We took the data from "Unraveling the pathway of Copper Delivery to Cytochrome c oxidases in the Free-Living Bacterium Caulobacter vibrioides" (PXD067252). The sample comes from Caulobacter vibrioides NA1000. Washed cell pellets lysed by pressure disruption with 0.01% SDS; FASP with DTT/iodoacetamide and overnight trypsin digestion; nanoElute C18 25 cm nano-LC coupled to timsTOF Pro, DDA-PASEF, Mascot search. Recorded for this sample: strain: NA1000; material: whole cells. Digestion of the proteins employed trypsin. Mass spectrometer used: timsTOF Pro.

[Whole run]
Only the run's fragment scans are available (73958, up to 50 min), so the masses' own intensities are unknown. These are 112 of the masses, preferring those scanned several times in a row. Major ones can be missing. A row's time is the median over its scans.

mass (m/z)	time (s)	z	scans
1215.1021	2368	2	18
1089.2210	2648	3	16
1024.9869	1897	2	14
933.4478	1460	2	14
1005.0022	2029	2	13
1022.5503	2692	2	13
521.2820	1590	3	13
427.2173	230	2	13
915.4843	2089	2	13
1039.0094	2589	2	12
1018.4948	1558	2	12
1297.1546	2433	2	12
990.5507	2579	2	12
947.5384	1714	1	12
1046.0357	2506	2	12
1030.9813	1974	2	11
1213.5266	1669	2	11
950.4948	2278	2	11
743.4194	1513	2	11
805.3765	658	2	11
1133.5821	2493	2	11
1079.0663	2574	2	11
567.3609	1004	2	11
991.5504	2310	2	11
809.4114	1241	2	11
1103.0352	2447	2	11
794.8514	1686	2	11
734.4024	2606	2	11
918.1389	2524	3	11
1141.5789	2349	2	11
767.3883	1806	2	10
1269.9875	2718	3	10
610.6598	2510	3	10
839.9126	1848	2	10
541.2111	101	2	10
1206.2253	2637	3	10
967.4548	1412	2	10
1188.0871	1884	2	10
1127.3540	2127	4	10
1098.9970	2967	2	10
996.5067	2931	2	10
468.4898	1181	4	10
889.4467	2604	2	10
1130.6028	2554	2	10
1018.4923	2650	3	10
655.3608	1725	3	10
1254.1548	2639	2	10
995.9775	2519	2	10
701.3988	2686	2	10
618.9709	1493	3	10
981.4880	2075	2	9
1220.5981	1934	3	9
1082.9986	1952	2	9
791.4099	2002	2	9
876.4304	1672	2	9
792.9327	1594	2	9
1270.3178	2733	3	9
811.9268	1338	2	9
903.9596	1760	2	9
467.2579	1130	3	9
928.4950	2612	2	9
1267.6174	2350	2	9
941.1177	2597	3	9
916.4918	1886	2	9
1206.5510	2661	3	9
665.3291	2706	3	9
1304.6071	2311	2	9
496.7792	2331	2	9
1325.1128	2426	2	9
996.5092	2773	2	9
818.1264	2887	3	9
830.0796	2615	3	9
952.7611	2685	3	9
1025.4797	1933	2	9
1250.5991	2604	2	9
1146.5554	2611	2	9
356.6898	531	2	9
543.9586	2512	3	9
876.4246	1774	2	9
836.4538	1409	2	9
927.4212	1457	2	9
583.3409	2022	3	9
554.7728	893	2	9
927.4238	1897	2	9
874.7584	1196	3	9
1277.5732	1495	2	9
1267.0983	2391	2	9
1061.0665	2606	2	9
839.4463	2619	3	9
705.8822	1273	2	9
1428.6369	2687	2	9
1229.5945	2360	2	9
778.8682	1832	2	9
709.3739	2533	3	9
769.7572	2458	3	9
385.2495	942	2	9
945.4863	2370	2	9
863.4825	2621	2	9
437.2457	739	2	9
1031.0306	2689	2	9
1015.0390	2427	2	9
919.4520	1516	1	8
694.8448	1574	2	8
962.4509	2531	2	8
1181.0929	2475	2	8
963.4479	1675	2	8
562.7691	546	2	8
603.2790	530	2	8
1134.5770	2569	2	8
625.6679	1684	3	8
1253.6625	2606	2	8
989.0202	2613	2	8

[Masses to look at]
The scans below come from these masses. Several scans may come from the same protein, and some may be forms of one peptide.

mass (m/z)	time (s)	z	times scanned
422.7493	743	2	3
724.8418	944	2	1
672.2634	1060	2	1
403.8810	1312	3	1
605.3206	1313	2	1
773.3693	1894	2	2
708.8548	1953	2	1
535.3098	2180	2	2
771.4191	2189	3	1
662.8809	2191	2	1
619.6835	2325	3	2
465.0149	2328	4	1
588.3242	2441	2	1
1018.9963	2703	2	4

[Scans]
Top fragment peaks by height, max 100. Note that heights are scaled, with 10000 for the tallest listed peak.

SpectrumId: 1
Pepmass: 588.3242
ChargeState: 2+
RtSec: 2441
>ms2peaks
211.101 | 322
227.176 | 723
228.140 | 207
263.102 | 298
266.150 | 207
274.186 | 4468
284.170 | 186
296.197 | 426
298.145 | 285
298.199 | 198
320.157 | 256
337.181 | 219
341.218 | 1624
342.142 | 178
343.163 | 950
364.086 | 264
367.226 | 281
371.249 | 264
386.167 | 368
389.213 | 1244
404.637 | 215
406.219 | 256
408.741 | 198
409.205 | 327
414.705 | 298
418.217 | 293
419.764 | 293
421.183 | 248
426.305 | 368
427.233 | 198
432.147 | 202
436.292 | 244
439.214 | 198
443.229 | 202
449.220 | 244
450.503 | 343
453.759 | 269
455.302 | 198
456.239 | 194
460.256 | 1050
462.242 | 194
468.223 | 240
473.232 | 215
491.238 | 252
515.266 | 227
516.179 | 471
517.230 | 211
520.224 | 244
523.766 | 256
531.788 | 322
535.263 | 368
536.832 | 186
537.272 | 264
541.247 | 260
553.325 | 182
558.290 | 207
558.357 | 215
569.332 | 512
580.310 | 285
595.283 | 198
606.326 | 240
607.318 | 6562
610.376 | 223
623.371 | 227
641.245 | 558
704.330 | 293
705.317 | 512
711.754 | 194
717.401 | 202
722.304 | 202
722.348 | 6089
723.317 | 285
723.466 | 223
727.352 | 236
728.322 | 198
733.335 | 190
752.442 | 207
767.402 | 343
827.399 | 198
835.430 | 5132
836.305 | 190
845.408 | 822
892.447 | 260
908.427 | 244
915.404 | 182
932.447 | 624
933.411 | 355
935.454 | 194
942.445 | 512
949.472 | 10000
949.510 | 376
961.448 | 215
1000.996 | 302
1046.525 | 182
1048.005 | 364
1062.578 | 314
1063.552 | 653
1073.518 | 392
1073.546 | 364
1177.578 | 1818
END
Fragment annotation:
  274.186 y2 +VR
  389.213 y3 +D
  460.256 y4 +A
  607.318 y5 +F
  722.348 y6 +D
  835.430 y7 +L
  418.217 y7^2
  949.472 y8 +N
  531.788 y9^2 +I
  227.176 b2 +LI
  341.218 b3 +N
  569.332 b5 +LD
  443.229 y4-NH3
  704.330 y6-H2O
  705.317 y6-NH3
  932.447 y8-NH3
  436.292 b4-H2O
  263.102 int. DF
  343.163 int. NLD
Proposed peptides:
1) LINLDFADVR	0.99

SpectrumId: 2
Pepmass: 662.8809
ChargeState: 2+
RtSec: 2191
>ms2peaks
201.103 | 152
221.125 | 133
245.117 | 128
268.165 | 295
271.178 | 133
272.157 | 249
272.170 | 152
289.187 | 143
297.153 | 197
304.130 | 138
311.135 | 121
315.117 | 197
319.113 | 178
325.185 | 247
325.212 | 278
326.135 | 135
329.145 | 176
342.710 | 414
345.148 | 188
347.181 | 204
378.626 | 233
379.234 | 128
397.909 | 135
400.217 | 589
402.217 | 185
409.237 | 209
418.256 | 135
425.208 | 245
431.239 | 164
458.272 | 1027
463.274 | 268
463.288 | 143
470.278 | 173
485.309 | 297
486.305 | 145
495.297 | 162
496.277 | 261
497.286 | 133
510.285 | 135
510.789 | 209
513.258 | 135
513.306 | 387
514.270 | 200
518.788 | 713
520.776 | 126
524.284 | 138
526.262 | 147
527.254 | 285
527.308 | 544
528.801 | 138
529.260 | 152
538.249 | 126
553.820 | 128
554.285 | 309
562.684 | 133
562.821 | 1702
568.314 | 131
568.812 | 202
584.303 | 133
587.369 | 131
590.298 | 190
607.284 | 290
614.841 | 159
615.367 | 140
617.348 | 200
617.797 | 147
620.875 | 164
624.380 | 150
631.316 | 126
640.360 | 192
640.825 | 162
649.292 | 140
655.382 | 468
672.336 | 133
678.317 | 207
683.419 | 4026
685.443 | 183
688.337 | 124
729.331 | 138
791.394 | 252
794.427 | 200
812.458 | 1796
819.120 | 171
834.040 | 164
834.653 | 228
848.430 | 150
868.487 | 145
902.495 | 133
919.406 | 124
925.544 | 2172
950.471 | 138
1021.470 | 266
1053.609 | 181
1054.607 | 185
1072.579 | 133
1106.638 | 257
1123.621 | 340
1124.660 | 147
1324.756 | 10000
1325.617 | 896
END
Fragment annotation:
  458.272 y4
  683.419 y6 +PK
  812.458 y7 +E
  925.544 y8 +I
  463.274 y8^2
  1053.609 y9 +Q
  527.308 y9^2
  1124.660 y10 +A
  562.821 y10^2
  272.157 b3 +SIA
  400.217 b4 +Q
  513.306 b5 +I
  518.788 y9-NH3^2
  1106.638 y10-H2O
  553.820 y10-H2O^2
  495.297 b5-H2O
  496.277 b5-NH3
  485.309 a5
  1324.756 precursor
  1054.607 y9+i
Proposed peptides:
1) SIAQIEPKPVSR	0.99

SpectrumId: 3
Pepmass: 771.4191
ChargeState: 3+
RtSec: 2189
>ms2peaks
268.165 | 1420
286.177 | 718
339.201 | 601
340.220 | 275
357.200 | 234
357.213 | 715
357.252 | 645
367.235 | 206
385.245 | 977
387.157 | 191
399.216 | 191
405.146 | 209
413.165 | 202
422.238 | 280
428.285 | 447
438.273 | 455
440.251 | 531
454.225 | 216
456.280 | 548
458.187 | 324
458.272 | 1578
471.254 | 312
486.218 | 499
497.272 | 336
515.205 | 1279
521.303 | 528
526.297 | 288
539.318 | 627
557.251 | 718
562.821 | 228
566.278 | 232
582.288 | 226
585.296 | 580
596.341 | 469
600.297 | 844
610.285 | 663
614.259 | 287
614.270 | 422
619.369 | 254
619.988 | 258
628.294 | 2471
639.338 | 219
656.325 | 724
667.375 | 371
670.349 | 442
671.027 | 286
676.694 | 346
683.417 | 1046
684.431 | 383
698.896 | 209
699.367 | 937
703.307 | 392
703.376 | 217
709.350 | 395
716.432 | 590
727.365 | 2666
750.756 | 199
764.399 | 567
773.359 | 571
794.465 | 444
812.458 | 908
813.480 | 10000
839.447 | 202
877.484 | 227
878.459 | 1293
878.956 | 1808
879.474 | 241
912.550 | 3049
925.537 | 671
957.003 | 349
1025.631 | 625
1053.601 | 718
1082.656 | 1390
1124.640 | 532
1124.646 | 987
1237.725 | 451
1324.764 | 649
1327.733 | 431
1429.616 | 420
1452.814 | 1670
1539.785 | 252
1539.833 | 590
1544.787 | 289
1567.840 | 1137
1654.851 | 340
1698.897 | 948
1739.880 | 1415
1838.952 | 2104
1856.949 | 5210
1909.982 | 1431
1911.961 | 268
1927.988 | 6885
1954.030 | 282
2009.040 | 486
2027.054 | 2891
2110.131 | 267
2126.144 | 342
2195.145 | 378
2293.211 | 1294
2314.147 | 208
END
Compared with scan 2, the neutral mass is about 987.49 Da heavier. Shared peaks include scan 2's y4, y6, y7, y8, y9, y10 and y10^2.
Fragment annotation:
  458.272 y4
  683.417 y6 +PK
  812.458 y7 +E
  925.537 y8 +I
  1053.601 y9 +Q
  1124.640 y10 +A
  562.821 y10^2
  1237.725 y11 +I
  619.369 y11^2
  1324.764 y12 +S
  1452.814 y14 +GA
  1567.840 y15 +D
  1698.897 y16 +M
  878.459 y17^2 +G
  1856.949 y18 +T
  1927.988 y19 +A
  2027.054 y20 +V
  2126.144 y21 +V
  286.177 b3 +VSV
  385.245 b4 +V
  456.280 b5 +A
  1838.952 y18-H2O
  1909.982 y19-H2O
  2009.040 y20-H2O
  2195.145 y22-H2O
  268.165 b3-H2O
  367.235 b4-H2O
  438.273 b5-H2O
  539.318 b6-H2O
  596.341 b7-H2O
  357.252 a4
  428.285 a5
  357.213 int. SVVA
  405.146 int. TGMD
  878.956 y17^2+i
Proposed peptides:
1) VSVVATGMDGASIAQIEPKPVSR	0.90

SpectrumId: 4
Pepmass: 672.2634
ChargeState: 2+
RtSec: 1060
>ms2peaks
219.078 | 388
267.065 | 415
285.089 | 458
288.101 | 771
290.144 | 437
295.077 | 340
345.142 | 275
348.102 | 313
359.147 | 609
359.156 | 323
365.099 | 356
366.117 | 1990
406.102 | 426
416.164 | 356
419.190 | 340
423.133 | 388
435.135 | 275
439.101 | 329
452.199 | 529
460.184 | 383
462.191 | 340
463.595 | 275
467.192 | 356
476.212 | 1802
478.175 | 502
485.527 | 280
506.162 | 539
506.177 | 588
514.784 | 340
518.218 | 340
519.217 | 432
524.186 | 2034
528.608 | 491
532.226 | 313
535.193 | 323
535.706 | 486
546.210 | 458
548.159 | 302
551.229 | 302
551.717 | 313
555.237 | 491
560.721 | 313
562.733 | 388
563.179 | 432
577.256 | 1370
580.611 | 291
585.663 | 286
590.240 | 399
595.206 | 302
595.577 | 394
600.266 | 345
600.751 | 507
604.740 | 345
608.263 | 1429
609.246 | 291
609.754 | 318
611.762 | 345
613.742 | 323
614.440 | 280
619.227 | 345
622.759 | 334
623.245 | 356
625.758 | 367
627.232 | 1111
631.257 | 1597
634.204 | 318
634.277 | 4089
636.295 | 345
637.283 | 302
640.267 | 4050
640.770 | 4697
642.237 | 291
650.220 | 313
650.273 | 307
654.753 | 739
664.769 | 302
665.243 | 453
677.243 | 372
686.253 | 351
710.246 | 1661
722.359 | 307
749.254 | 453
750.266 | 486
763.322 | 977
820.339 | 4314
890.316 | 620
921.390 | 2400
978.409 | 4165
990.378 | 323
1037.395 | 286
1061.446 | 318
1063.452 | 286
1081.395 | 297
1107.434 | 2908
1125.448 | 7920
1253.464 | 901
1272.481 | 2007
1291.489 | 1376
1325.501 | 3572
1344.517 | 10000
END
Fragment annotation:
  290.144 y2 +DR
  419.190 y3 +E
  476.212 y4 +G
  577.256 y5 +T
  634.277 y6 +G
  763.322 y7 +E
  820.339 y8 +G
  921.390 y9 +T
  978.409 y10 +G
  1125.448 y11 +M(+15.99)
  1272.481 y12 +M(+15.99)
  219.078 b2 +AM(+15.99)
  366.117 b3 +M(+15.99)
  423.133 b4 +G
  524.186 b5 +T
  710.246 b7 +GE
  452.199 y9-H2O^2
  1061.446 y11-CH4SO
  1107.434 y11-H2O
  348.102 b3-H2O
  460.184 b5-CH4SO
  506.177 b5-H2O
  749.254 b8-H2O
  990.378 b11-CH4SO
  640.267 precursor-CH4SO^2
  295.077 int. M(+15.99)M(+15.99)
  345.142 int. GTGE
  640.770 precursor-CH4SO^2+i
Proposed peptides:
1) AM(+15.99)M(+15.99)GTGEGTGEDR	0.99

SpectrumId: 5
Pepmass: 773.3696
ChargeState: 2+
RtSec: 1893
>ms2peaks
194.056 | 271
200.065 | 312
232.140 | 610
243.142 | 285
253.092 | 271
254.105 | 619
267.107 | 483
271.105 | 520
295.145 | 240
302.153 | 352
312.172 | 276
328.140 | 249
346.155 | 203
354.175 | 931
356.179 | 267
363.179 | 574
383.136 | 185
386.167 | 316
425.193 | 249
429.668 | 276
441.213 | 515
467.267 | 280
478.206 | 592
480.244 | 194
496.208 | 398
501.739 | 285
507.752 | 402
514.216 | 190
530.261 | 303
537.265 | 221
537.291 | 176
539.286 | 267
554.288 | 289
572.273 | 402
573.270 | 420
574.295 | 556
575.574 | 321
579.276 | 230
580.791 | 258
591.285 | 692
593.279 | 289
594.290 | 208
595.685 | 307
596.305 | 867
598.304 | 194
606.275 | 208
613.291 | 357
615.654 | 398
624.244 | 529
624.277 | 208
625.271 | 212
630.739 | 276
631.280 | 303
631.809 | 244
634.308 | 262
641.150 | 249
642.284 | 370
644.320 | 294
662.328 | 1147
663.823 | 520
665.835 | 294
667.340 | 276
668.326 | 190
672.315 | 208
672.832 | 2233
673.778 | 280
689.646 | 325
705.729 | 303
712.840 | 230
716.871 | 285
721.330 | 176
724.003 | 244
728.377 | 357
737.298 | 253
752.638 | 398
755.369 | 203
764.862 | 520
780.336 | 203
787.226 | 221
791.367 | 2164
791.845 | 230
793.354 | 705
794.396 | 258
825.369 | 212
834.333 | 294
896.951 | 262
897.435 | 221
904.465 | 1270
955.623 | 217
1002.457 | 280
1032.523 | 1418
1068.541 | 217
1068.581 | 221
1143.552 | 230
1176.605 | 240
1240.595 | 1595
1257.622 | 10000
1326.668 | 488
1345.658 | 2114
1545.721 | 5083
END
Fragment annotation:
  232.140 y2 +GR
  363.179 y3 +M
  478.206 y4 +D
  591.285 y5 +L
  662.328 y6 +A
  791.367 y7 +E
  904.465 y8 +I
  1032.523 y9 +Q
  580.791 y10^2 +Q
  1257.622 y11 +P
  672.832 y12^2 +S
  386.167 b4
  642.284 b6 +QQ
  755.369 b7 +I
  1068.541 b10 +EAL
  346.155 y3-NH3
  644.320 y6-H2O
  507.752 y9-H2O^2
  1143.552 y10-NH3
  572.273 y10-NH3^2
  1240.595 y11-NH3
  663.823 y12-H2O^2
  271.105 b3-H2O
  496.208 b5-H2O
  624.277 b6-H2O
  764.862 precursor-NH3^2
  1545.721 precursor
  354.175 int. PQQ
  596.305 int. PQQIE
  667.340 int. PQQIEA
Proposed peptides:
1) NSSPQQIEALDMGR	0.99

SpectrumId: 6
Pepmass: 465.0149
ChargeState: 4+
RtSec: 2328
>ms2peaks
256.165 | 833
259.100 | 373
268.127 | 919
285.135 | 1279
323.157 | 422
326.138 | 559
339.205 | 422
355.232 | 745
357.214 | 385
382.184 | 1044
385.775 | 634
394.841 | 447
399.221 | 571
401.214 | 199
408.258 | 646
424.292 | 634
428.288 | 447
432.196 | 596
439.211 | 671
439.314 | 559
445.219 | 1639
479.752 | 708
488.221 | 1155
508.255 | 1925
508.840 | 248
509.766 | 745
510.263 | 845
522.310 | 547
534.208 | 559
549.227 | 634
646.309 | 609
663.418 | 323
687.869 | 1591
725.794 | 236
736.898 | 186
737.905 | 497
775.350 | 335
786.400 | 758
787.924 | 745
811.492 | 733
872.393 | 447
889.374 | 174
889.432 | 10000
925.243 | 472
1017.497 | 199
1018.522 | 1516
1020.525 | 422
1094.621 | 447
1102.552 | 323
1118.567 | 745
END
Fragment annotation:
  508.255 y4
  323.157 y5^2 +H
  889.432 y7 +PF
  445.219 y7^2
  1118.567 y9 +TK
  736.898 y13^2
  775.350 y6-NH3
  872.393 y7-NH3
  256.165 int. VGV
  355.232 int. VGVV
  357.214 int. TVGV
  382.184 int. PFH
  428.288 int. VVTK
Proposed peptides:
1) GILTVGVVTKPFHFEGR	0.90

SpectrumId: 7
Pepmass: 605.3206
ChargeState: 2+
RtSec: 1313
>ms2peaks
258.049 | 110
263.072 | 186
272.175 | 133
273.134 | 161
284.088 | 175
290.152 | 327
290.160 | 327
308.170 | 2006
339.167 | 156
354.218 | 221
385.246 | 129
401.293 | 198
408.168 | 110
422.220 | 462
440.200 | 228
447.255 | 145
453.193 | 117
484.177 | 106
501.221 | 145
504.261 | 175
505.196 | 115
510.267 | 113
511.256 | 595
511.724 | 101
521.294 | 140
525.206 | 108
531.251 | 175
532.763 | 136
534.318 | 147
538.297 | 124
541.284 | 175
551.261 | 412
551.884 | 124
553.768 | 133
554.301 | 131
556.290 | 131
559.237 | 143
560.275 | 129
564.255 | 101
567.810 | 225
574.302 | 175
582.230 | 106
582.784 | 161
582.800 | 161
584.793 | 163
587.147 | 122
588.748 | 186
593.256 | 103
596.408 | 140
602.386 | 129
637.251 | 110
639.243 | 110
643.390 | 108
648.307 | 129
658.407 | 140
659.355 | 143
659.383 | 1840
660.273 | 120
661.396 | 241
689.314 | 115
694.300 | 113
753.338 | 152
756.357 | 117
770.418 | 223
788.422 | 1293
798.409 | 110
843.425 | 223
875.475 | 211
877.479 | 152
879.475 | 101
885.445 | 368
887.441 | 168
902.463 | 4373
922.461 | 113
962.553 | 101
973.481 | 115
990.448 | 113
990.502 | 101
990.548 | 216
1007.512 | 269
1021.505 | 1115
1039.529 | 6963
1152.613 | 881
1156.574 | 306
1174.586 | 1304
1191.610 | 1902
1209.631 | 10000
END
Fragment annotation:
  401.293 y3 +LLR
  659.383 y6 +GSN
  788.422 y7 +E
  902.463 y8 +N
  1039.529 y9 +H
  1152.613 y10 +L
  308.170 b3 +GLH
  422.220 b4 +N
  551.261 b5 +E
  770.418 y7-H2O
  885.445 y8-NH3
  1021.505 y9-H2O
  511.256 y9-H2O^2
  567.810 y10-H2O^2
  290.160 b3-H2O
  1209.631 precursor
Proposed peptides:
1) GLHNEGSNLLR	0.99

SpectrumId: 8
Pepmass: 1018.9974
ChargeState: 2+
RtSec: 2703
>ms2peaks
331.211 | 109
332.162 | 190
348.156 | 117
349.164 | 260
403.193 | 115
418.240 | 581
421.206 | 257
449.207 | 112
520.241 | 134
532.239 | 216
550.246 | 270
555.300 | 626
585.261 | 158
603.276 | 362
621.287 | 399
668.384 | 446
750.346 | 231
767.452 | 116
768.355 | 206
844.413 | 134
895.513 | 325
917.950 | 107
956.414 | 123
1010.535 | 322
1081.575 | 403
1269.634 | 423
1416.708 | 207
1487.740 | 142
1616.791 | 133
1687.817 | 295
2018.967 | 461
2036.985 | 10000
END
Fragment annotation:
  331.211 y3 +GVR
  418.240 y4 +S
  555.300 y5 +H
  668.384 y6 +L
  767.452 y7 +V
  895.513 y8 +Q
  1010.535 y9 +D
  1081.575 y10 +A
  1269.634 y12 +GM
  1416.708 y13 +F
  1487.740 y14 +A
  1616.791 y15 +E
  1687.817 y16 +A
  844.413 y16^2
  917.950 y17^2 +F
  421.206 b4
  550.246 b5 +E
  621.287 b6 +A
  768.355 b7 +F
  956.414 b9 +GM
  332.162 b3-H2O
  403.193 b4-H2O
  532.239 b5-H2O
  603.276 b6-H2O
  750.346 b7-H2O
  2036.985 precursor
  348.156 int. FAE
Proposed peptides:
1) TTFAEAFGMADQVLHSGVR	0.99

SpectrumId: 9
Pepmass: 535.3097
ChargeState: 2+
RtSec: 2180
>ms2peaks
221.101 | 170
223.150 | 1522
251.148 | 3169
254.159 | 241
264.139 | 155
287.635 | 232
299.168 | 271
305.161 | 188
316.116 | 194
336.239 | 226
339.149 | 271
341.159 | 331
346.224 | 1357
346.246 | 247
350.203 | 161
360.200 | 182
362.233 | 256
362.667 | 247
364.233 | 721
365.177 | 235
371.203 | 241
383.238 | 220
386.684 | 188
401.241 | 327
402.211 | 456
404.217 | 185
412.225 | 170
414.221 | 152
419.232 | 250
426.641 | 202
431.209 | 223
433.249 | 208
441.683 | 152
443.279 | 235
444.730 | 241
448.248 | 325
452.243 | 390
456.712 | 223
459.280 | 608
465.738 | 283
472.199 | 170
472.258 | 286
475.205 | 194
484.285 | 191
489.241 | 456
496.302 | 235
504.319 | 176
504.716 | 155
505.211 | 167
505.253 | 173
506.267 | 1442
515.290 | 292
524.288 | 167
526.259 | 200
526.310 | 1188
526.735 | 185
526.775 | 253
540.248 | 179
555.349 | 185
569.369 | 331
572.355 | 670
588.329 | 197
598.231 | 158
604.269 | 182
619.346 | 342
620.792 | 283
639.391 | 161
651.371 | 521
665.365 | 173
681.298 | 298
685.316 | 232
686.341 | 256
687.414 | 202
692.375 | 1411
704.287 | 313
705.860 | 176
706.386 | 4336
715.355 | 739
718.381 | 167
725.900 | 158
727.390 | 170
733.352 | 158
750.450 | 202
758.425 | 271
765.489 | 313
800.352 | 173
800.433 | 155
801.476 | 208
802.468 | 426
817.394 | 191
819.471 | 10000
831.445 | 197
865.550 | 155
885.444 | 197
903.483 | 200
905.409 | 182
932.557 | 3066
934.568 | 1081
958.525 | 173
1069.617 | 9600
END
Fragment annotation:
  419.232 y3 +PFR
  506.267 y4 +S
  619.346 y5 +L
  706.386 y6 +S
  819.471 y7 +L
  932.557 y8 +L
  251.148 b2 +HL
  364.233 b3 +L
  651.371 b6 +SLS
  448.248 b8^2 +PF
  305.161 y2-NH3
  402.211 y3-NH3
  489.241 y4-NH3
  801.476 y7-H2O
  401.241 y7-H2O^2
  346.224 b3-H2O
  433.249 b4-H2O
  223.150 a2
  336.239 a3
  526.310 precursor-H2O^2
Proposed peptides:
1) HLLSLSPFR	0.99

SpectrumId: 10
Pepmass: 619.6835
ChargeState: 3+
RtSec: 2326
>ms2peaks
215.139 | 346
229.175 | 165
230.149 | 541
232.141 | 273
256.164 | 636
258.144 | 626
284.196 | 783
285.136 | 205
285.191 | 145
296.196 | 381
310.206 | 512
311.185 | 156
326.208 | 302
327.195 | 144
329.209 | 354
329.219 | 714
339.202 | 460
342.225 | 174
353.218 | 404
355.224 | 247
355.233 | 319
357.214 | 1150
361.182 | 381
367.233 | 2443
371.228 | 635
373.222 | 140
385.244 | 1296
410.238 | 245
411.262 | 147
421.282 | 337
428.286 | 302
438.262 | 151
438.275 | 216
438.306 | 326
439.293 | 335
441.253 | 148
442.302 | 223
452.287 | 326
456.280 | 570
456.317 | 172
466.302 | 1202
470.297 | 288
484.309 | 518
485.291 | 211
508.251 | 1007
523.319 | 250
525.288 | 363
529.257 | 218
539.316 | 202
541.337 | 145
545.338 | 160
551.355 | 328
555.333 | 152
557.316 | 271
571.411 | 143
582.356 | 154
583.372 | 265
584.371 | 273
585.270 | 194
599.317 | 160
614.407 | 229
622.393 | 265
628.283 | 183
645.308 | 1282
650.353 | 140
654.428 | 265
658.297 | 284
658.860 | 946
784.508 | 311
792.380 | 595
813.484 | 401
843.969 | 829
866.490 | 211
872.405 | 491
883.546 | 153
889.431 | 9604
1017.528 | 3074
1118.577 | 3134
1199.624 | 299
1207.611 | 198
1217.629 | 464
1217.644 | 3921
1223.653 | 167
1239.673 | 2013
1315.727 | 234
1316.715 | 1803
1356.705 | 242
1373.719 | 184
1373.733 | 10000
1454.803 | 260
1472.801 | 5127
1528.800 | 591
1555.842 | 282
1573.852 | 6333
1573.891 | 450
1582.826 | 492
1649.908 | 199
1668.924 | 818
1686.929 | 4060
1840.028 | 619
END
The same neutral mass as scan 6, at another charge and at about the same time. Recurring here: that scan's y4, y7 and y9.
Fragment annotation:
  232.141 y2 +GR
  361.182 y3 +E
  508.251 y4 +F
  645.308 y5 +H
  792.380 y6 +F
  889.431 y7 +P
  1017.528 y8 +K
  1118.577 y9 +T
  1217.644 y10 +V
  1316.715 y11 +V
  658.860 y11^2
  1373.733 y12 +G
  1472.801 y13 +V
  1573.852 y14 +T
  525.288 y14^3
  1686.929 y15 +L
  843.969 y15^2
  284.196 b3 +GIL
  385.244 b4 +T
  484.309 b5 +V
  541.337 b6 +G
  628.283 y5-NH3
  872.405 y7-NH3
  1199.624 y10-H2O
  650.353 y11-NH3^2
  1356.705 y12-NH3
  1454.803 y13-H2O
  1555.842 y14-H2O
  1668.924 y15-H2O
  367.233 b4-H2O
  466.302 b5-H2O
  523.319 b6-H2O
  622.393 b7-H2O
  456.317 a5
  215.139 int. LT
  230.149 int. TK
  256.164 int. VGV
  258.144 int. TVG
  285.136 int. FH
  329.219 int. VTK
  355.233 int. VGVV
  357.214 int. TVGV
  371.228 int. LTVG
  373.222 int. KPF
  428.286 int. VVTK
  529.257 int. PFHF
  658.297 int. PFHFE
Proposed peptides:
1) GILTVGVVTKPFHFEGR	0.99

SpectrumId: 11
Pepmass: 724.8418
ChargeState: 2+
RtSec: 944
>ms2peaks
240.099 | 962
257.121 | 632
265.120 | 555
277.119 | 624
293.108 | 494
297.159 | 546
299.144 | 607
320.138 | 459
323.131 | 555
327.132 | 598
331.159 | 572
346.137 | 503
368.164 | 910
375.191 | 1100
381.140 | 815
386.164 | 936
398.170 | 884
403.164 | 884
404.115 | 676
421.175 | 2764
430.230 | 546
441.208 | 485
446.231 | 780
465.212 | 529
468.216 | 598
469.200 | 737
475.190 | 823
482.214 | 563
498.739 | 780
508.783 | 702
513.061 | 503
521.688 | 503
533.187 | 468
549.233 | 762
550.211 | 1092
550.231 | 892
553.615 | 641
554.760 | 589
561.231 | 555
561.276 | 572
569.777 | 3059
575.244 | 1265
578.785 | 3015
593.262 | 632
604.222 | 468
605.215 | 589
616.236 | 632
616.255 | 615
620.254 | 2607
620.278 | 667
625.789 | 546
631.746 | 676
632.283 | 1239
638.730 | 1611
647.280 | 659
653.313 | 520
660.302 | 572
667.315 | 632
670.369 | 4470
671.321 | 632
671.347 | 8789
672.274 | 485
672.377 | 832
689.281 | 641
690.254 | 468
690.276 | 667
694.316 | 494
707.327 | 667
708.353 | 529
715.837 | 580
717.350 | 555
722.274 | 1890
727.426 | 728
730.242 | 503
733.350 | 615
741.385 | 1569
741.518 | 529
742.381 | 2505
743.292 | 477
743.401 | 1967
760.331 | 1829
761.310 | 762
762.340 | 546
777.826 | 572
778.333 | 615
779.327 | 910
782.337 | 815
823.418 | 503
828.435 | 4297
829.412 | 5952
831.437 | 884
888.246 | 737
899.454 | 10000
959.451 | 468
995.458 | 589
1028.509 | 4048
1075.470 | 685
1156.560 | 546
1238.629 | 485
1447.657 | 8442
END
Fragment annotation:
  446.231 y4
  671.347 y6 +PQ
  742.381 y7 +A
  829.412 y8 +S
  1028.509 y10 +QA
  1156.560 y11 +Q
  578.785 y11^2
  293.108 b2 +YE
  421.175 b3 +Q
  549.233 b4 +Q
  620.278 b5 +A
  778.333 b7 +SA
  569.777 y11-H2O^2
  403.164 b3-H2O
  689.281 b6-H2O
  690.276 b6-NH3
  760.331 b7-H2O
  761.310 b7-NH3
  265.120 a2
  715.837 precursor-H2O^2
  386.164 int. EQQ
Proposed peptides:
1) YEQQASAPQAQ(+0.98)AR	0.60
2) YEQQ(+0.98)ASAPQAQAR	0.30
3) YEQQASAPQ(+0.98)AQAR	0.05
The site of the modification is ambiguous.

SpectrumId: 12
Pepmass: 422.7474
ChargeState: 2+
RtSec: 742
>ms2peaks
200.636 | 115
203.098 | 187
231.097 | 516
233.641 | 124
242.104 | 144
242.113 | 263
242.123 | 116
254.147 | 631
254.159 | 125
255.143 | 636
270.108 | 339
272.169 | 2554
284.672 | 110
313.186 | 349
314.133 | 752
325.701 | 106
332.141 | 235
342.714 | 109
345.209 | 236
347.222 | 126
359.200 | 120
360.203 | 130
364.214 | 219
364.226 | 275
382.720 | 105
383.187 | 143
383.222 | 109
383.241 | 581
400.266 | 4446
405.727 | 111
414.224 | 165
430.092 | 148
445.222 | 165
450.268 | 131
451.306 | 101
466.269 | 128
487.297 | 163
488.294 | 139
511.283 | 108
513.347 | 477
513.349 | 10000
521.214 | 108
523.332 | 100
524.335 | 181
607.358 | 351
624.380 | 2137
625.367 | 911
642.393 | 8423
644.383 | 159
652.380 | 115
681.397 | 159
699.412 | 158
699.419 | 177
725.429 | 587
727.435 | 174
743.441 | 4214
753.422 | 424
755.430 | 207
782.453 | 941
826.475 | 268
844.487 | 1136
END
Fragment annotation:
  272.169 y2 +PR
  400.266 y3 +K
  513.349 y4 +L
  642.393 y5 +E
  743.441 y6 +T
  332.141 b3 +TTE
  445.222 b4 +L
  254.159 y2-H2O
  255.143 y2-NH3
  383.241 y3-NH3
  624.380 y5-H2O
  625.367 y5-NH3
  313.186 y5-NH3^2
  725.429 y6-H2O
  314.133 b3-H2O
  844.487 precursor
  231.097 int. TE
Proposed peptides:
1) TTELKPR	0.99

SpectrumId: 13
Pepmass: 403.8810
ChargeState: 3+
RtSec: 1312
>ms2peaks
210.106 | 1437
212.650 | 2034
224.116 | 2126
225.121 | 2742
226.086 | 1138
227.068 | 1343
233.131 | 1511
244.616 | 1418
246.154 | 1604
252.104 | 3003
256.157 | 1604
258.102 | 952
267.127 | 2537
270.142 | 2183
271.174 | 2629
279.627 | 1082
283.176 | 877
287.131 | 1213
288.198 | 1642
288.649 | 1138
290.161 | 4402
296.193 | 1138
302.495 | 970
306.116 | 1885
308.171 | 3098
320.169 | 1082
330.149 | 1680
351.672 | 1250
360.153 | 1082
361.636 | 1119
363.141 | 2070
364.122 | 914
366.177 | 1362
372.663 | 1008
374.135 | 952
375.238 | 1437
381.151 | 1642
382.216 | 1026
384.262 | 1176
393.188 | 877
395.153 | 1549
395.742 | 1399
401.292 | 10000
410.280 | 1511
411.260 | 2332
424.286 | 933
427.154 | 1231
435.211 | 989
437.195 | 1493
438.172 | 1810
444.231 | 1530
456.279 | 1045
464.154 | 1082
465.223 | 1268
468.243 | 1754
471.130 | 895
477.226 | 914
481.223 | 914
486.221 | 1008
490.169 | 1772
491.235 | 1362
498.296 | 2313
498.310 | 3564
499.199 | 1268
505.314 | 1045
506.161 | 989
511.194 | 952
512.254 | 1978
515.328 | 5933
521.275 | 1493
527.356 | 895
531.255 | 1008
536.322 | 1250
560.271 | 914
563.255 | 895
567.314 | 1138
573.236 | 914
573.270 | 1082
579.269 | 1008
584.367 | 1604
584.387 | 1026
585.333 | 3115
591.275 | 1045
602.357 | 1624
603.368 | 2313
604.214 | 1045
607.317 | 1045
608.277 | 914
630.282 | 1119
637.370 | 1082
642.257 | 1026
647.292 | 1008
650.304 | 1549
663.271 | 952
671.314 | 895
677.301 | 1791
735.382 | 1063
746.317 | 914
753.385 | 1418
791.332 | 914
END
Fragment annotation:
  288.198 y2 +LR
  401.292 y3 +L
  515.328 y4 +N
  602.357 y5 +S
  308.171 b3 +GLH
  608.277 b6 +NEG
  271.174 y2-NH3
  384.262 y3-NH3
  498.310 y4-NH3
  585.333 y5-NH3
  290.161 b3-H2O
  267.127 b5-H2O^2
  677.301 b7-H2O
  791.332 b8-H2O
  363.141 int. HNE-H2O
  381.151 int. HNE
  438.172 int. HNEG
Proposed peptides:
1) GLHNEGSNLLR	0.99

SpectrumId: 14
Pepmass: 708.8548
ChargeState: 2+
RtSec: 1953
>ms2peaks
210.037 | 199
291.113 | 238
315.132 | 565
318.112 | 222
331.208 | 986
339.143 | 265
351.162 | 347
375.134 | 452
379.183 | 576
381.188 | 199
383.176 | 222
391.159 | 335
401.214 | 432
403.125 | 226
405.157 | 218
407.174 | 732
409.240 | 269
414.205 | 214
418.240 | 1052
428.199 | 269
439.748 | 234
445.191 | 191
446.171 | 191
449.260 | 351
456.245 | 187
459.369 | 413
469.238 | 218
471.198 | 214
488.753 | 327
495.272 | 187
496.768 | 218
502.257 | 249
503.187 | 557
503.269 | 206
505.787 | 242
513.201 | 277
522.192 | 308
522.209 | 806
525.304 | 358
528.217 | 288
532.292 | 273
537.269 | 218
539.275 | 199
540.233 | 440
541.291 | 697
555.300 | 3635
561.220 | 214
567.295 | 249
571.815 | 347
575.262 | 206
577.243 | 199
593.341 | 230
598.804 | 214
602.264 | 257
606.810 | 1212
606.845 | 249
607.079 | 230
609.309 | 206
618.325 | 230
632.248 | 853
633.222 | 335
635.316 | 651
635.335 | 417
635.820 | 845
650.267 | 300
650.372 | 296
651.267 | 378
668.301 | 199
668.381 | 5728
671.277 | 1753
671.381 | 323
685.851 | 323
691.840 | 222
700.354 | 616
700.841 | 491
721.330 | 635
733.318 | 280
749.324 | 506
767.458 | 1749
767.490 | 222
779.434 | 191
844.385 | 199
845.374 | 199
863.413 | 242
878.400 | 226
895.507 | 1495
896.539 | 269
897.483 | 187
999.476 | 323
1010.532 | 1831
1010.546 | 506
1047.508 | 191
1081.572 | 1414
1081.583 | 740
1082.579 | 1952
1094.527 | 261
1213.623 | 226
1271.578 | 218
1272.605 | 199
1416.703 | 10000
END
Relative to scan 8, the neutral mass is about 620.29 Da lighter. Shared peaks include that scan's y3, y4, y5, y6, y7, y8, y9 and y10.
Fragment annotation:
  331.208 y3 +GVR
  418.240 y4 +S
  555.300 y5 +H
  668.381 y6 +L
  767.458 y7 +V
  895.507 y8 +Q
  1010.532 y9 +D
  1081.572 y10 +A
  541.291 y10^2
  606.810 y11^2 +M
  635.316 y12^2 +G
  407.174 b4
  522.209 b5 +D
  650.267 b6 +Q
  749.324 b7 +V
  999.476 b9 +LH
  401.214 y4-NH3
  650.372 y6-H2O
  439.748 y8-NH3^2
  496.768 y9-H2O^2
  532.292 y10-H2O^2
  632.248 b6-H2O
  633.222 b6-NH3
  845.374 b8-NH3
  721.330 a7
  700.354 precursor-NH3^2
  1416.703 precursor
  315.132 int. ADQ
  318.112 int. MAD
  375.134 int. GMAD
  381.188 int. HSGV
  446.171 int. MADQ
  456.245 int. DQVL
  635.820 y12^2+i
Proposed peptides:
1) FGMADQVLHSGVR	0.99

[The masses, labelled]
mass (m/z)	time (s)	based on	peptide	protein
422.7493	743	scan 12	TTELKPR	ftsZ
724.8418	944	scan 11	YEQQASAPQAQ(+0.98)AR (site uncertain)	ftsZ
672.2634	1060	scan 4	AM(+15.99)M(+15.99)GTGEGTGEDR	ftsZ
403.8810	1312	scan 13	GLHNEGSNLLR	CCNA_02430
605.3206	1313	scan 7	GLHNEGSNLLR	CCNA_02430
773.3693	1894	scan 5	NSSPQQIEALDMGR	CCNA_02430
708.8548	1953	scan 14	FGMADQVLHSGVR	ftsZ
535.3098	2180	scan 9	HLLSLSPFR	CCNA_02430
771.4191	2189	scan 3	VSVVATGMDGASIAQIEPKPVSR	ftsZ
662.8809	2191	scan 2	SIAQIEPKPVSR	ftsZ
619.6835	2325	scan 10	GILTVGVVTKPFHFEGR	ftsZ
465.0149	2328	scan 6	GILTVGVVTKPFHFEGR	ftsZ
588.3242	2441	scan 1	LINLDFADVR	ftsZ
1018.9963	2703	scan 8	TTFAEAFGMADQVLHSGVR	ftsZ

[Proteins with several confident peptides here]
- Scans 1, 2, 3, 4, 6, 8, 10, 11, 12 and 14: 9 peptides of Cell division protein FtsZ (ftsZ, B8H080). These scans cover residues 10-16, 128-144, 180-198, 209-218, 227-239, 312-334 and 462-474 of its 508 residues.
- Scans 5, 7, 9 and 13: 3 peptides of UPF0262 protein CCNA_02430 (CCNA_02430, B8GZA6). These scans cover residues 79-87, 106-119 and 121-131 of its 159 residues.